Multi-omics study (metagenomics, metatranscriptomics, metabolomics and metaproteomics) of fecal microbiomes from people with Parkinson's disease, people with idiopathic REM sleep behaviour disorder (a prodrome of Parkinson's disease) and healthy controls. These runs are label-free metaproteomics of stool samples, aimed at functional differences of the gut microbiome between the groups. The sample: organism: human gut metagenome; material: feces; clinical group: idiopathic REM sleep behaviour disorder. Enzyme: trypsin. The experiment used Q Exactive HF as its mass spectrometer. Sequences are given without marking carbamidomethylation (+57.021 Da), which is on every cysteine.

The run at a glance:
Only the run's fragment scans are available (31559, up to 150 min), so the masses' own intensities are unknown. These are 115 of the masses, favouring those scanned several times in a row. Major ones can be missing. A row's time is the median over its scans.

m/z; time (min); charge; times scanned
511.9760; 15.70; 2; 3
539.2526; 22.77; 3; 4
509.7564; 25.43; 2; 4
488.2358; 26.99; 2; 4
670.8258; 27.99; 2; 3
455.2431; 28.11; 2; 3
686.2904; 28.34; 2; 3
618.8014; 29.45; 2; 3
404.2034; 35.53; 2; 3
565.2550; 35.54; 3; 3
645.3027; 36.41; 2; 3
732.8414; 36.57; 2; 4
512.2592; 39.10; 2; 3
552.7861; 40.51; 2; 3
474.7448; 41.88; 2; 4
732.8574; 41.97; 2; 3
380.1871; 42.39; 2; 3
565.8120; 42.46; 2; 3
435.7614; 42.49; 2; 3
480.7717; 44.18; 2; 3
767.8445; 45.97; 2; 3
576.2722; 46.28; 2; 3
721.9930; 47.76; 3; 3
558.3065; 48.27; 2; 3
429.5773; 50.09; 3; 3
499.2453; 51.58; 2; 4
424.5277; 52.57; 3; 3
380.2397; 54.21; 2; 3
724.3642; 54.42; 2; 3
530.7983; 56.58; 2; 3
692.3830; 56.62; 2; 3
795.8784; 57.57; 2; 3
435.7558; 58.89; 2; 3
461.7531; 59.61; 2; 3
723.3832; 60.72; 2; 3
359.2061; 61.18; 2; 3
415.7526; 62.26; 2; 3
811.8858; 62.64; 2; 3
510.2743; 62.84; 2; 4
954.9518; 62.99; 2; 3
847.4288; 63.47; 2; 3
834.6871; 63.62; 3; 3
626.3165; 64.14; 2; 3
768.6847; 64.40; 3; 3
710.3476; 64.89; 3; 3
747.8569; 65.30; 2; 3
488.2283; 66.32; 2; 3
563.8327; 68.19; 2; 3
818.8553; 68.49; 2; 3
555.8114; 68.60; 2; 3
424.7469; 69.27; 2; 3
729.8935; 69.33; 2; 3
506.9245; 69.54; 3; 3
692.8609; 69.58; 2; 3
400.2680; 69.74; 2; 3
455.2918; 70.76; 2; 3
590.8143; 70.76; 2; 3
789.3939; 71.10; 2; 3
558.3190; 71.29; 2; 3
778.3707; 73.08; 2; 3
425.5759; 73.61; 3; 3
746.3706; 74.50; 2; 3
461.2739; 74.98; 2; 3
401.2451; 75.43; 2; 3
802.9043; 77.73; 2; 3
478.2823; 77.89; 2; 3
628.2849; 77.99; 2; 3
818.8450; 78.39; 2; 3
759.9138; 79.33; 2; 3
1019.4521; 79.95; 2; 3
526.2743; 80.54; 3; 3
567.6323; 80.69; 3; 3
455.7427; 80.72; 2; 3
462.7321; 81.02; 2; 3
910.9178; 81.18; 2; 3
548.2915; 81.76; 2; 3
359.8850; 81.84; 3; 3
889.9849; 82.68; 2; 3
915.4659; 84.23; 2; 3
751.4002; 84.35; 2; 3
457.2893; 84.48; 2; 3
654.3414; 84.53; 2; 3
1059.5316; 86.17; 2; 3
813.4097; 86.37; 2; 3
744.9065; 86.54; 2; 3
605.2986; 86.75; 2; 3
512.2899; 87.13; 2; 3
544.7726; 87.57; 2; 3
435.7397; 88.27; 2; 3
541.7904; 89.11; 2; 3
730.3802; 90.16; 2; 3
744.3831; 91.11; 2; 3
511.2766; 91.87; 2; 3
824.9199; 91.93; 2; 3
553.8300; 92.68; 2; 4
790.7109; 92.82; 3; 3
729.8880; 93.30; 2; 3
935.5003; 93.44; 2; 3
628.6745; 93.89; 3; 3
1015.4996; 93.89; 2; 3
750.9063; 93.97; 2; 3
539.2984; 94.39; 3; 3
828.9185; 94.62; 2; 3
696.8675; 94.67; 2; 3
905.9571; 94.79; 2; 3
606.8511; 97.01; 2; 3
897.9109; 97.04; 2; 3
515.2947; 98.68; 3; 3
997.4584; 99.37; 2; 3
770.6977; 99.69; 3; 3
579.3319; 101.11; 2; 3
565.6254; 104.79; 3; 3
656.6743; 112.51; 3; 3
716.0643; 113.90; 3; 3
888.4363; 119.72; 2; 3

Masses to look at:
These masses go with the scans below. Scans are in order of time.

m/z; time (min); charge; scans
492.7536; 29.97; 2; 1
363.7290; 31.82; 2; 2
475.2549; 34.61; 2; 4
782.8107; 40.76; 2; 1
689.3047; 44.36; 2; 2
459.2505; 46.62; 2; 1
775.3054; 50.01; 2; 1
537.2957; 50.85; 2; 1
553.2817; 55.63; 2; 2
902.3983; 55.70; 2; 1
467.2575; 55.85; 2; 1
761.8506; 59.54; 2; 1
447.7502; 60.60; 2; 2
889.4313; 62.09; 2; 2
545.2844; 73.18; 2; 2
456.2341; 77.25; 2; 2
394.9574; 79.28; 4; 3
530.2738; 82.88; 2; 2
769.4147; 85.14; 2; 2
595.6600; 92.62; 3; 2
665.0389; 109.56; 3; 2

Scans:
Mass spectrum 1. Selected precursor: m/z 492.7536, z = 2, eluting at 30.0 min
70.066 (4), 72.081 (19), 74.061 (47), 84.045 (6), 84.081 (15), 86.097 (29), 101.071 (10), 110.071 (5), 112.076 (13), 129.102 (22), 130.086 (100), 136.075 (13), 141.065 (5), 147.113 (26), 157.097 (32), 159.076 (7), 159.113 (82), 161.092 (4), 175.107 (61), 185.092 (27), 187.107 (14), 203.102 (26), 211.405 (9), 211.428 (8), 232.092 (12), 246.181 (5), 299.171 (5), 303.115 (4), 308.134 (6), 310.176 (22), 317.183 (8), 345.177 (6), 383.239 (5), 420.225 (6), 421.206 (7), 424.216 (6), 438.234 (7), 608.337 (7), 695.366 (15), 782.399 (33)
What it could be:
* TTSSGLQYK | confident
Peak identities: 74.061 = a1; 84.045 = imm Q-NH3; 84.081 = imm K-NH3; 86.097 = imm L/I; 101.071 = imm Q; 129.102 = y1-H2O; 130.086 = y1-NH3; 136.075 = imm Y; 147.113 = y1; 175.107 = a2; 185.092 = b2-H2O; 203.102 = b2; 232.092 = int. SSG; 299.171 = int. GLQ; 310.176 = y2; 345.177 = int. SSGL; 420.225 = y3-H2O; 421.206 = y3-NH3; 438.234 = y3; 608.337 = y5; 695.366 = y6; 782.399 = y7

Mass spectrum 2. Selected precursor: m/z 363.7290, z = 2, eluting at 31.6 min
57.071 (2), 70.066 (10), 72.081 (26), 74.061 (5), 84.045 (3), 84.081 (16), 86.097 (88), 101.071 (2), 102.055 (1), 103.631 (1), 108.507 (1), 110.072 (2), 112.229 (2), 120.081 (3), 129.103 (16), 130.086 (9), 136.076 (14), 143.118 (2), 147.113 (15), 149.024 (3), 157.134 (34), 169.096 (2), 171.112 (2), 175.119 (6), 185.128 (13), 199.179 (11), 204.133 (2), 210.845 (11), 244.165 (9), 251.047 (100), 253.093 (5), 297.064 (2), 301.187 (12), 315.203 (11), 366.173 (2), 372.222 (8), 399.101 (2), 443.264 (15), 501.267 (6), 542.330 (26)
What it could be:
* ALVAAGPK | confident
Peak identities: 70.066 = imm P; 72.081 = imm V; 84.081 = imm K-NH3; 86.097 = imm L/I; 129.103 = y1-H2O; 130.086 = y1-NH3; 143.118 = int. VA-CO; 147.113 = y1; 157.134 = a2; 171.112 = int. VA; 185.128 = b2; 244.165 = y2; 301.187 = y3; 372.222 = y4; 443.264 = y5; 542.330 = y6

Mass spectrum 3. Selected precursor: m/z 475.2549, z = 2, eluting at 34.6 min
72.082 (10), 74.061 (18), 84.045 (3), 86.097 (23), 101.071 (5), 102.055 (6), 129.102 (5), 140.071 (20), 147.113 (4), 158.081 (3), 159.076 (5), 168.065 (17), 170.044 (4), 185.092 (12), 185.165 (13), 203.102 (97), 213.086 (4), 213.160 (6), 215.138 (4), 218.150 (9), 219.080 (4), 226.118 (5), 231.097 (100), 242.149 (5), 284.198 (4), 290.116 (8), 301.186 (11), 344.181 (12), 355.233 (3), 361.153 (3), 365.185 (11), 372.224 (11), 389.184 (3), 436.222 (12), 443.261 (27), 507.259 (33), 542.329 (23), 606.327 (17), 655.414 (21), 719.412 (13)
What it could be:
* TELVAAM(ox)AK | confident
Peak identities: 72.082 = imm V; 74.061 = a1; 84.045 = imm E-H2O; 86.097 = imm L/I; 102.055 = imm E; 129.102 = y1-H2O; 147.113 = y1; 185.165 = int. LV-CO; 203.102 = a2; 213.086 = b2-H2O; 213.160 = int. LV; 218.150 = y2; 219.080 = int. AM(ox); 231.097 = b2; 242.149 = int. VAA; 284.198 = int. LVA; 290.116 = int. AAM(ox); 301.186 = y3-CH4SO; 344.181 = b3; 355.233 = int. LVAA; 361.153 = int. AAM(ox)A; 365.185 = y3; 372.224 = y4-CH4SO; 389.184 = int. VAAM(ox); 436.222 = y4; 443.261 = y5-CH4SO; 507.259 = y5; 542.329 = y6-CH4SO; 606.327 = y6; 655.414 = y7-CH4SO; 719.412 = y7

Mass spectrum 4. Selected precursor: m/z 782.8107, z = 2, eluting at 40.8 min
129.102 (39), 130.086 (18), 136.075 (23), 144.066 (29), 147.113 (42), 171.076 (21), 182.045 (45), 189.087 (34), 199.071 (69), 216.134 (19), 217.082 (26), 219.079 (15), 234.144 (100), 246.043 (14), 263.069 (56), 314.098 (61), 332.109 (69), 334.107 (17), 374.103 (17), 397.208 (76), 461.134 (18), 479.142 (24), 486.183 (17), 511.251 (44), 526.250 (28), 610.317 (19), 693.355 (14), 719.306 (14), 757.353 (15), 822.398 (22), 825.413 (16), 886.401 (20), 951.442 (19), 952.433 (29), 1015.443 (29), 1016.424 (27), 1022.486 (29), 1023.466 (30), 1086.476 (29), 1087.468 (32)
What it could be:
* DTDM(ox)AEEM(ox)VNYSK | confident
Peak identities: 129.102 = y1-H2O; 130.086 = y1-NH3; 136.075 = imm Y; 147.113 = y1; 189.087 = a2; 199.071 = b2-H2O; 216.134 = y2-H2O; 217.082 = b2; 219.079 = int. M(ox)A; 234.144 = y2; 263.069 = int. DM(ox); 314.098 = b3-H2O; 332.109 = b3; 334.107 = int. DM(ox)A; 397.208 = y3; 461.134 = b4-H2O; 479.142 = b4; 486.183 = b5-CH4SO; 511.251 = y4; 610.317 = y5; 693.355 = y6-CH4SO; 757.353 = y6; 822.398 = y7-CH4SO; 886.401 = y7; 951.442 = y8-CH4SO; 1015.443 = y8; 1086.476 = y9

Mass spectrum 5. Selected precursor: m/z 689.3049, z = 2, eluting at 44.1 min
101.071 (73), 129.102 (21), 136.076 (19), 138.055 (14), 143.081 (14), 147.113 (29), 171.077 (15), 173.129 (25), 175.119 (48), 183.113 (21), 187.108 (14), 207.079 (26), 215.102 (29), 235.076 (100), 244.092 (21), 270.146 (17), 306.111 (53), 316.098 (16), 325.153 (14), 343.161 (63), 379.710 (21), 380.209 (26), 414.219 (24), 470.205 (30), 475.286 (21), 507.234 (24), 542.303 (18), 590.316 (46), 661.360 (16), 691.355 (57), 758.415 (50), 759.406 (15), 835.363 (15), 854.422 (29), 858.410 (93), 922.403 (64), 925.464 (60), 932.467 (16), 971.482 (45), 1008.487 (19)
What it could be:
* M(ox)SAM(ox)AYTDSQLK | confident
Peak identities: 101.071 = imm Q; 129.102 = y1-H2O; 136.076 = imm Y; 147.113 = y1; 171.077 = b2-CH4SO; 207.079 = a2; 235.076 = b2; 306.111 = b3; 475.286 = y4; 590.316 = y5; 691.355 = y6; 854.422 = y7; 925.464 = y8

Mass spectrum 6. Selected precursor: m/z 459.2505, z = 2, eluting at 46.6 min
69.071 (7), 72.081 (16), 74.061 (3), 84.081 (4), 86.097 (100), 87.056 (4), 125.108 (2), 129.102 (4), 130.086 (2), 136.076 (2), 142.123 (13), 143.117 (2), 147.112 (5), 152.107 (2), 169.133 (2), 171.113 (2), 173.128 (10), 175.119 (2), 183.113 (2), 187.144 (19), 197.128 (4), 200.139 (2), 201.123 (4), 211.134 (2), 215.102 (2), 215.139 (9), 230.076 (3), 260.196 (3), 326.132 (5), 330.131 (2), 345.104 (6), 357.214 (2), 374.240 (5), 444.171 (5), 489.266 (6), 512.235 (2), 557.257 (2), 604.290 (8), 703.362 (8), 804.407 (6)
What it could be:
* ITVDDNIK | confident
Peak identities: 72.081 = imm V; 74.061 = imm T; 84.081 = imm K-NH3; 86.097 = imm L/I; 87.056 = imm N; 129.102 = y1-H2O; 130.086 = y1-NH3; 147.112 = y1; 173.128 = int. TV-CO; 183.113 = int. TV-H2O; 187.144 = a2; 197.128 = b2-H2O; 201.123 = int. TV; 215.102 = int. VD; 215.139 = b2; 230.076 = int. DN; 260.196 = y2; 330.131 = int. VDD; 345.104 = int. DDN; 357.214 = y3-NH3; 374.240 = y3; 444.171 = int. VDDN; 489.266 = y4; 604.290 = y5; 703.362 = y6; 804.407 = y7

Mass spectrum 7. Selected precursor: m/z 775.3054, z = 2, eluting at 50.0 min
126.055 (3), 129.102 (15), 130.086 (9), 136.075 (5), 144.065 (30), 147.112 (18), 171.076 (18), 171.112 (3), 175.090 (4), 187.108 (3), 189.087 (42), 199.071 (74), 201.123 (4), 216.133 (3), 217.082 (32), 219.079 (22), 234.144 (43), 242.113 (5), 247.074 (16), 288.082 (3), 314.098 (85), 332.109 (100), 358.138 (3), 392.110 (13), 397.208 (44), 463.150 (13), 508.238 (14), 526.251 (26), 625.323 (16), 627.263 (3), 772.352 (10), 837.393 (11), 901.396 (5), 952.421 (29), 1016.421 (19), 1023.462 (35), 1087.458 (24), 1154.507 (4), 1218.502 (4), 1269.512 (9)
Relative to scan 4, the neutral mass is about 15.01 Da lighter. Shared peaks include that scan's b2, b3, y1, y2 and y3.
What it could be:
* DTDMAEEM(ox)VN(deam)YSK | fairly confident
Peak identities: 129.102 = y1-H2O; 130.086 = y1-NH3; 136.075 = imm Y; 147.112 = y1; 189.087 = a2; 199.071 = b2-H2O; 216.133 = y2-H2O; 217.082 = b2; 219.079 = int. DM-CO; 234.144 = y2; 247.074 = int. DM; 314.098 = b3-H2O; 332.109 = b3; 397.208 = y3; 463.150 = b4; 952.421 = y8-CH4SO; 1016.421 = y8; 1023.462 = y9-CH4SO; 1087.458 = y9; 1154.507 = y10-CH4SO; 1218.502 = y10

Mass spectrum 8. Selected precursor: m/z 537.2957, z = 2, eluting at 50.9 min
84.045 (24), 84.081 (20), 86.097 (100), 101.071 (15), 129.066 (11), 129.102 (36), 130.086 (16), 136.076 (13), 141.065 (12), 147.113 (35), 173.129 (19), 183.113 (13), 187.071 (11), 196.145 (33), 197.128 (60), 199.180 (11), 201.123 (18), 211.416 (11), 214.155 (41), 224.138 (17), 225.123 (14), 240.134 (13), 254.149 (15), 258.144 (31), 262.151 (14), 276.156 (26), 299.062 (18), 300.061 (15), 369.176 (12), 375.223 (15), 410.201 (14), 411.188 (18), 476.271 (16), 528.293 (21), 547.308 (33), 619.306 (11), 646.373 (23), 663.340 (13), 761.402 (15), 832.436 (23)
What it could be:
* QLADVATVEK | confident
Peak identities: 84.045 = imm E-H2O; 84.081 = imm K-NH3; 86.097 = imm L/I; 101.071 = a1; 129.102 = y1-H2O; 130.086 = y1-NH3; 147.113 = y1; 173.129 = int. TV-CO; 183.113 = int. TV-H2O; 187.071 = int. AD; 201.123 = int. TV; 214.155 = a2; 224.138 = b2-H2O; 225.123 = b2-NH3; 258.144 = y2-H2O; 276.156 = y2; 375.223 = y3; 410.201 = b4-H2O; 411.188 = b4-NH3; 476.271 = y4; 528.293 = precursor-H2O++; 547.308 = y5; 646.373 = y6; 761.402 = y7; 832.436 = y8

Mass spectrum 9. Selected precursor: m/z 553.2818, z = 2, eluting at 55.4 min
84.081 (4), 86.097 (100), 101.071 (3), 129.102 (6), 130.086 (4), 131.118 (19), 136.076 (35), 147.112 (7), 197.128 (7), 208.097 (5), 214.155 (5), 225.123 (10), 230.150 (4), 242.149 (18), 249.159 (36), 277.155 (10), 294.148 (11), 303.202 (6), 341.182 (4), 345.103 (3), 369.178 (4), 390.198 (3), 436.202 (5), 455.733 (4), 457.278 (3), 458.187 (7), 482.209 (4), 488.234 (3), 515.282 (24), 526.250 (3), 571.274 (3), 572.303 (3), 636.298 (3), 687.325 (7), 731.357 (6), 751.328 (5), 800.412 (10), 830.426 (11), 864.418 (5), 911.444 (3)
What it could be:
* IQIDDNIM(ox)K | confident
Peak identities: 84.081 = imm K-NH3; 86.097 = imm L/I; 101.071 = imm Q; 129.102 = y1-H2O; 130.086 = y1-NH3; 147.112 = y1; 214.155 = a2; 225.123 = b2-NH3; 230.150 = y2-CH4SO; 242.149 = b2; 294.148 = y2; 345.103 = int. DDN; 457.278 = y4-CH4SO; 458.187 = int. IDDN; 572.303 = y5-CH4SO; 636.298 = y5; 687.325 = y6-CH4SO; 751.328 = y6; 800.412 = y7-CH4SO; 864.418 = y7

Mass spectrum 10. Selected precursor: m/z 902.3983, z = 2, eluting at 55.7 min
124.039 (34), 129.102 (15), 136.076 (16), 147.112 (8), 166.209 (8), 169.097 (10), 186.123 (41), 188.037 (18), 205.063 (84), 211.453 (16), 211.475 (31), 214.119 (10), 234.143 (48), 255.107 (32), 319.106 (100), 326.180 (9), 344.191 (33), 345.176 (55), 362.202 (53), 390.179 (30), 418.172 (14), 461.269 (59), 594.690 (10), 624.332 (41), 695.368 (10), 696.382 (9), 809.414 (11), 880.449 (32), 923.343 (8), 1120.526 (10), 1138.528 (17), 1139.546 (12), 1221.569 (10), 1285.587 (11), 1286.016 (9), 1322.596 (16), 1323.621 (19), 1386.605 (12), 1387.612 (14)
What it could be:
* GM(ox)NVTM(ox)EEANAYVQSK | confident
Peak identities: 129.102 = y1-H2O; 136.076 = imm Y; 147.112 = y1; 186.123 = int. NV-CO; 205.063 = b2; 214.119 = int. NV; 234.143 = y2; 255.107 = b3-CH4SO; 319.106 = b3; 344.191 = y3-H2O; 345.176 = y3-NH3; 362.202 = y3; 390.179 = a4; 418.172 = b4; 461.269 = y4; 624.332 = y5; 695.368 = y6; 809.414 = y7; 880.449 = y8; 1120.526 = y10-H2O; 1138.528 = y10; 1221.569 = y11-CH4SO; 1386.605 = y12; 1387.612 = y12 isotope

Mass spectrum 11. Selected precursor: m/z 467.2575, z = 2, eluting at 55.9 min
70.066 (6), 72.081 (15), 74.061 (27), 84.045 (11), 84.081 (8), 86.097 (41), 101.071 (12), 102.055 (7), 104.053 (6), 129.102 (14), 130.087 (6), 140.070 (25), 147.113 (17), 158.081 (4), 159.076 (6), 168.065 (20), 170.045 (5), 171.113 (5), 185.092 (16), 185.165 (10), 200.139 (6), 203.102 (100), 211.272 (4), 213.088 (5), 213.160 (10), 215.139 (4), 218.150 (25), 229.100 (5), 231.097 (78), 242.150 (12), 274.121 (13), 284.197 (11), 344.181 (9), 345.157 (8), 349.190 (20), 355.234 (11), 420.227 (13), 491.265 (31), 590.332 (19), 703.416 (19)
Compared with scan 3, the neutral mass is about 15.99 Da lighter. The peaks in common include scan 3's b2, b3, y1 and y2. Shifted by that mass: scan 3's y3 to 349.190, y4 to 420.227, y5 to 491.265, y6 to 590.332, y7 to 703.416.
What it could be:
* TELVAAMAK | confident
Peak identities: 72.081 = imm V; 74.061 = a1; 84.045 = imm E-H2O; 84.081 = imm K-NH3; 86.097 = imm L/I; 102.055 = imm E; 104.053 = imm M; 129.102 = y1-H2O; 130.087 = y1-NH3; 147.113 = y1; 171.113 = int. VA; 185.165 = int. LV-CO; 200.139 = y2-H2O; 203.102 = a2; 213.088 = b2-H2O; 213.160 = int. LV; 218.150 = y2; 231.097 = b2; 242.150 = int. VAA; 274.121 = int. AAM; 284.197 = int. LVA; 344.181 = b3; 345.157 = int. AAMA; 349.190 = y3; 355.234 = int. LVAA; 420.227 = y4; 491.265 = y5; 590.332 = y6; 703.416 = y7

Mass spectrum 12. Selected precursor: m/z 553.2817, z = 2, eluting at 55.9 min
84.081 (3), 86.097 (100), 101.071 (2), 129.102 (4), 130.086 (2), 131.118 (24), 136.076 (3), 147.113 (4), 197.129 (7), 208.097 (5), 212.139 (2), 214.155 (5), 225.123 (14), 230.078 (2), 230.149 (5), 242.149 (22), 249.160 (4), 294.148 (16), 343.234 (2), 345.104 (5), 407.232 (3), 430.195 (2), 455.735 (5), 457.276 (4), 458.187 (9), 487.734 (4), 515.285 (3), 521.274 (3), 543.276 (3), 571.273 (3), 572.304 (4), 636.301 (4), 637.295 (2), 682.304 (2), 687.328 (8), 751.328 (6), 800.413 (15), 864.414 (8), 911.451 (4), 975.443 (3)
The same precursor as scan 9. The peaks in common include scan 9's b2, y1, y2, y5, y6 and y7.
What it could be:
* IQIDDNIM(ox)K | confident
Peak identities: 84.081 = imm K-NH3; 86.097 = imm L/I; 101.071 = imm Q; 129.102 = y1-H2O; 130.086 = y1-NH3; 147.113 = y1; 214.155 = a2; 225.123 = b2-NH3; 230.078 = int. DN; 230.149 = y2-CH4SO; 242.149 = b2; 294.148 = y2; 343.234 = y3-CH4SO; 345.104 = int. DDN; 407.232 = y3; 457.276 = y4-CH4SO; 458.187 = int. IDDN; 487.734 = y8-H2O++; 521.274 = y4; 572.304 = y5-CH4SO; 636.301 = y5; 682.304 = b6-NH3; 687.328 = y6-CH4SO; 751.328 = y6; 800.413 = y7-CH4SO; 864.414 = y7; 975.443 = y8-NH3

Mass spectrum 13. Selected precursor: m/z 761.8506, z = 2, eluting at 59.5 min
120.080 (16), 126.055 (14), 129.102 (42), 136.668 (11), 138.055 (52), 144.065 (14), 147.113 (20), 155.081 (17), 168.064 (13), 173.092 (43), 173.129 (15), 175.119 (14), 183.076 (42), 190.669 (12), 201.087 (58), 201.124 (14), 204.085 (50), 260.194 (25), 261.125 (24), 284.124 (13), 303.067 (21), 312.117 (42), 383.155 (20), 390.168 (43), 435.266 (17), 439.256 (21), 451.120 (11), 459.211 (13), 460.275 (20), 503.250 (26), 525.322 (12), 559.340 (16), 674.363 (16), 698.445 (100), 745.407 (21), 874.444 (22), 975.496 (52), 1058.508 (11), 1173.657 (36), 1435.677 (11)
What it could be:
* EAEAM(ox)TEADVAELK | confident
Peak identities: 129.102 = y1-H2O; 147.113 = y1; 173.092 = a2; 183.076 = b2-H2O; 201.087 = b2; 260.194 = y2; 312.117 = b3-H2O; 383.155 = b4-H2O; 460.275 = y4; 559.340 = y5; 674.363 = y6; 745.407 = y7; 874.444 = y8; 975.496 = y9

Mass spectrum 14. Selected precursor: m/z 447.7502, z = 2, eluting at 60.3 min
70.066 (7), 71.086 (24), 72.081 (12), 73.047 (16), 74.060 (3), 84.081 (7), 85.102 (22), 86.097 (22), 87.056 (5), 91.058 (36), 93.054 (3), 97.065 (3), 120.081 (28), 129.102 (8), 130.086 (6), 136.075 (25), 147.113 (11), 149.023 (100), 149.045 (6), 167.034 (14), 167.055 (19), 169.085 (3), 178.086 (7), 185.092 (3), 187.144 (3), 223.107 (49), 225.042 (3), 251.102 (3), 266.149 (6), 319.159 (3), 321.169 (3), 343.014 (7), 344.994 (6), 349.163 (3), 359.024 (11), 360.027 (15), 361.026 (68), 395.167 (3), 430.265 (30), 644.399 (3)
What it could be:
* SYTIPSVK | leaning
Peak identities: 70.066 = imm P; 72.081 = imm V; 74.060 = imm T; 84.081 = imm K-NH3; 86.097 = imm L/I; 129.102 = y1-H2O; 130.086 = y1-NH3; 136.075 = imm Y; 147.113 = y1; 223.107 = a2; 251.102 = b2; 430.265 = y4; 644.399 = y6

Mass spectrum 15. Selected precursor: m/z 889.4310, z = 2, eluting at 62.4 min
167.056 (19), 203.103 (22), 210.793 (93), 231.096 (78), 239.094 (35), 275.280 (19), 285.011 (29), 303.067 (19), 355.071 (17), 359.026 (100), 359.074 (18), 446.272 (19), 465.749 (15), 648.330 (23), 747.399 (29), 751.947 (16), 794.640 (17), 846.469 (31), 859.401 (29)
What it could be:
* TEVSSADNQVVSDSIAR | fairly confident
Peak identities: 203.103 = a2; 231.096 = b2; 446.272 = y4; 648.330 = y6; 747.399 = y7; 846.469 = y8

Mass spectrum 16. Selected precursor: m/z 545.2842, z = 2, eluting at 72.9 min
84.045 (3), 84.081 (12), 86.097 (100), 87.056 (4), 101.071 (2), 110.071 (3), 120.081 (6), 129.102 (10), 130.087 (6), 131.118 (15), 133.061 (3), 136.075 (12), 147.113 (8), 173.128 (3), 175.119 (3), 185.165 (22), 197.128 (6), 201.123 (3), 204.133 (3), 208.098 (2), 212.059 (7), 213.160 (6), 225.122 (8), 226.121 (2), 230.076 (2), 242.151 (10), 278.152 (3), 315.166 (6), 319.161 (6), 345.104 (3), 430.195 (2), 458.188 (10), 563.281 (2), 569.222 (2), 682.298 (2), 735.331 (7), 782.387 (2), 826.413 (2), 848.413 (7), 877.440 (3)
Compared with scan 12, this peptide measures about 15.99 Da lighter. The peaks in common include that scan's b2 and y1. Shifted by that mass: that scan's y2 to 278.152, y6 to 735.331, y7 to 848.413.
What it could be:
* IQIDDNIMK | fairly confident
Peak identities: 84.045 = imm Q-NH3; 84.081 = imm K-NH3; 86.097 = imm L/I; 87.056 = imm N; 101.071 = imm Q; 129.102 = y1-H2O; 130.087 = y1-NH3; 147.113 = y1; 225.122 = b2-NH3; 230.076 = int. DN; 242.151 = b2; 278.152 = y2; 345.104 = int. DDN; 458.188 = int. IDDN; 682.298 = b6-NH3; 735.331 = y6; 848.413 = y7

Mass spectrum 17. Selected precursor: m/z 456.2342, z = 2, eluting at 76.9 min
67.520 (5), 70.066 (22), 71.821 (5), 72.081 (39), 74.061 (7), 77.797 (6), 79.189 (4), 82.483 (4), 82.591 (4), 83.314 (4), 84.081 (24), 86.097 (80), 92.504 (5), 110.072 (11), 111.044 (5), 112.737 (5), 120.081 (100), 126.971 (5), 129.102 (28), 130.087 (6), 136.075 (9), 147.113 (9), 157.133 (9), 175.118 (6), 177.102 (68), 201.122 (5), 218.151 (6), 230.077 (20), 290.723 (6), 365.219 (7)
What it could be: no confident match

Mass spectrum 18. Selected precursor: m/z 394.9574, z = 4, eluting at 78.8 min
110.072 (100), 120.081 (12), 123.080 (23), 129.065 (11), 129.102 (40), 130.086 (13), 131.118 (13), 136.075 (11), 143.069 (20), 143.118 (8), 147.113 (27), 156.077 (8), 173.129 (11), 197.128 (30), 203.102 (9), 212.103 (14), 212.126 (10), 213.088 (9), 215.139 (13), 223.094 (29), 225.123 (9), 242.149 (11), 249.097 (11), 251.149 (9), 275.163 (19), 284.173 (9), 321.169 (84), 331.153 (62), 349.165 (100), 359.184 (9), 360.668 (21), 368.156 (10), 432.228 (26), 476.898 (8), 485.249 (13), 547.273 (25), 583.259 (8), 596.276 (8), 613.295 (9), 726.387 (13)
What it could be:
* IQELTEHLQSNHK | confident
Peak identities: 110.072 = imm H; 129.102 = y1-H2O; 130.086 = y1-NH3; 147.113 = y1; 225.123 = b2-NH3; 242.149 = b2; 284.173 = y2; 368.156 = int. TEH; 432.228 = y7++; 485.249 = y4; 547.273 = y9++; 596.276 = y5-NH3; 613.295 = y5; 726.387 = y6

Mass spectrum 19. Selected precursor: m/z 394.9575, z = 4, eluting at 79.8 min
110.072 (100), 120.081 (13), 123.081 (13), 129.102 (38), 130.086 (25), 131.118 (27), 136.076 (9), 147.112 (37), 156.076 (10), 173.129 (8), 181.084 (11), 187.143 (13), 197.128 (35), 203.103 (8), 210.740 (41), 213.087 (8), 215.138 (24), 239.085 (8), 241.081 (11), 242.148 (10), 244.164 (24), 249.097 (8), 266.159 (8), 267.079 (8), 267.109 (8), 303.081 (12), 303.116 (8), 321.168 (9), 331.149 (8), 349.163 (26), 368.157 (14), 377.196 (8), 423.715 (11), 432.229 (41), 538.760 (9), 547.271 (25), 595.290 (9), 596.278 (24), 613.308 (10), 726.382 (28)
The same precursor as scan 18. Shared peaks include scan 18's b2, y1, y5, y6, y7++ and y9++.
What it could be:
* IQELTEHLQSNHK | confident
Peak identities: 110.072 = imm H; 129.102 = y1-H2O; 130.086 = y1-NH3; 147.112 = y1; 187.143 = int. LT-CO; 197.128 = int. LT-H2O; 215.138 = int. LT; 242.148 = b2; 249.097 = int. EH-H2O; 266.159 = y2-H2O; 267.109 = int. EH; 368.157 = int. TEH; 423.715 = y7-NH3++; 432.229 = y7++; 538.760 = y9-NH3++; 547.271 = y9++; 595.290 = y5-H2O; 596.278 = y5-NH3; 613.308 = y5; 726.382 = y6

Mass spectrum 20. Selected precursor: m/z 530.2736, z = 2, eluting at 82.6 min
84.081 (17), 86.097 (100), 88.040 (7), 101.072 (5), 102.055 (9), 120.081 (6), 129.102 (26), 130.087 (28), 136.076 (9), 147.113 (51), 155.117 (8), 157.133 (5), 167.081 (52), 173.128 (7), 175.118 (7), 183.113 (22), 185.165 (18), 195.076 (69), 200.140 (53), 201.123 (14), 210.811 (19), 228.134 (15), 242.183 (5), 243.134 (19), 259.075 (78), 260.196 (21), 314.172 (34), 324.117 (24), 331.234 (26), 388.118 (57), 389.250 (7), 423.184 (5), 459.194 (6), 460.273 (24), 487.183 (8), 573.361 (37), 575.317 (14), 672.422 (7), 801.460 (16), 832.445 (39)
What it could be:
* (pyro)-QM(ox)EVLEAIK | confident
Peak identities: 84.081 = imm K-NH3; 86.097 = imm L/I; 101.072 = imm Q; 102.055 = imm E; 129.102 = y1-H2O; 130.087 = y1-NH3; 147.113 = y1; 195.076 = b2-CH4SO; 243.134 = int. LE; 259.075 = b2; 260.196 = y2; 314.172 = int. LEA; 324.117 = b3-CH4SO; 331.234 = y3; 388.118 = b3; 423.184 = b4-CH4SO; 460.273 = y4; 487.183 = b4; 573.361 = y5; 672.422 = y6; 801.460 = y7

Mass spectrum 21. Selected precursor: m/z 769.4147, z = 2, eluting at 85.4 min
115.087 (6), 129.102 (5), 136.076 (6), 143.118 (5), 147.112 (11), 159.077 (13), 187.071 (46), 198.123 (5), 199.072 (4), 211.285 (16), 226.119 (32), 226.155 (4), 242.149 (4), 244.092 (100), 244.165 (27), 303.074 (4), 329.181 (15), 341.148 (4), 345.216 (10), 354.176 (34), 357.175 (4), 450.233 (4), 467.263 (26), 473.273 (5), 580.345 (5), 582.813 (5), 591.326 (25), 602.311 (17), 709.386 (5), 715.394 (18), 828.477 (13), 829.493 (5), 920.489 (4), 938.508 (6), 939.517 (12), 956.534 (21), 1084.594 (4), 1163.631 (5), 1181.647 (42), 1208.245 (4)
What it could be:
* DAGLPQQIIEQTPK | confident
Peak identities: 129.102 = y1-H2O; 147.112 = y1; 159.077 = a2; 187.071 = b2; 198.123 = int. PQ-CO; 226.119 = int. PQ; 226.155 = y2-H2O; 242.149 = int. QI; 244.092 = b3; 244.165 = y2; 329.181 = a4; 345.216 = y3; 354.176 = int. PQQ; 357.175 = b4; 467.263 = int. LPQQ; 473.273 = y4; 580.345 = int. PQQII; 582.813 = y10-NH3++; 591.326 = y10++; 602.311 = y5; 709.386 = int. PQQIIE; 715.394 = y6; 828.477 = y7; 939.517 = y8-NH3; 956.534 = y8; 1084.594 = y9; 1163.631 = y10-H2O; 1181.647 = y10

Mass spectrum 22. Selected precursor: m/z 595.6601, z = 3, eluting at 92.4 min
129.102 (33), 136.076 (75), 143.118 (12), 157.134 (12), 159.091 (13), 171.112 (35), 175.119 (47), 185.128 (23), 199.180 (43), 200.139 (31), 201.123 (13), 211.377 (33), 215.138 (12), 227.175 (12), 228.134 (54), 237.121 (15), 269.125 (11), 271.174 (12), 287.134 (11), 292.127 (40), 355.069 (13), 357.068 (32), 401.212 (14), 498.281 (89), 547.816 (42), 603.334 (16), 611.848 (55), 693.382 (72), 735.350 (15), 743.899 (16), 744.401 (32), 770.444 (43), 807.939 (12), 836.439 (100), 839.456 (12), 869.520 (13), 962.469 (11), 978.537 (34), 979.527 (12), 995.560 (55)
What it could be: no reliable match

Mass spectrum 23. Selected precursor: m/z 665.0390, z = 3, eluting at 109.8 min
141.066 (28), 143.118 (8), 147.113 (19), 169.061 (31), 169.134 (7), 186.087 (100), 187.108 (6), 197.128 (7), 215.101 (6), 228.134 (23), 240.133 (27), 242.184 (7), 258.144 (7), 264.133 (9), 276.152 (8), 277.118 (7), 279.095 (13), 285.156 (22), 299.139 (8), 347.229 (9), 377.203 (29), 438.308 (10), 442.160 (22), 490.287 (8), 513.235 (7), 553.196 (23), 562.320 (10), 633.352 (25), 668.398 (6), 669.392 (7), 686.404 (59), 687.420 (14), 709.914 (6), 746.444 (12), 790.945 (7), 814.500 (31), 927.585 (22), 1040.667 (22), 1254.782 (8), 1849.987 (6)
What it could be: none found

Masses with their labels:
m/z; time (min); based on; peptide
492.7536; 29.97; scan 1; TTSSGLQYK
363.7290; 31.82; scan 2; ALVAAGPK
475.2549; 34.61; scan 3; TELVAAM(ox)AK
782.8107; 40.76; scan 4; DTDM(ox)AEEM(ox)VNYSK
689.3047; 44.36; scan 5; M(ox)SAM(ox)AYTDSQLK
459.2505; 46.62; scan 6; ITVDDNIK
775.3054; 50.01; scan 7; DTDMAEEM(ox)VN(deam)YSK
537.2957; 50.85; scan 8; QLADVATVEK
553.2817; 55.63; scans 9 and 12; IQIDDNIM(ox)K
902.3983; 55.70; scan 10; GM(ox)NVTM(ox)EEANAYVQSK
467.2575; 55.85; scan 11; TELVAAMAK
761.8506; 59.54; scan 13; EAEAM(ox)TEADVAELK
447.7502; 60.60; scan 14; SYTIPSVK (uncertain)
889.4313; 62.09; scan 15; TEVSSADNQVVSDSIAR
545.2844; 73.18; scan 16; IQIDDNIMK
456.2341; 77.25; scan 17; not assigned
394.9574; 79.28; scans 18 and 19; IQELTEHLQSNHK
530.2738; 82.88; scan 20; (pyro)-QM(ox)EVLEAIK
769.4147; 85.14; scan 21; DAGLPQQIIEQTPK
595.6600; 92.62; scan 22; not assigned
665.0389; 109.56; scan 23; not assigned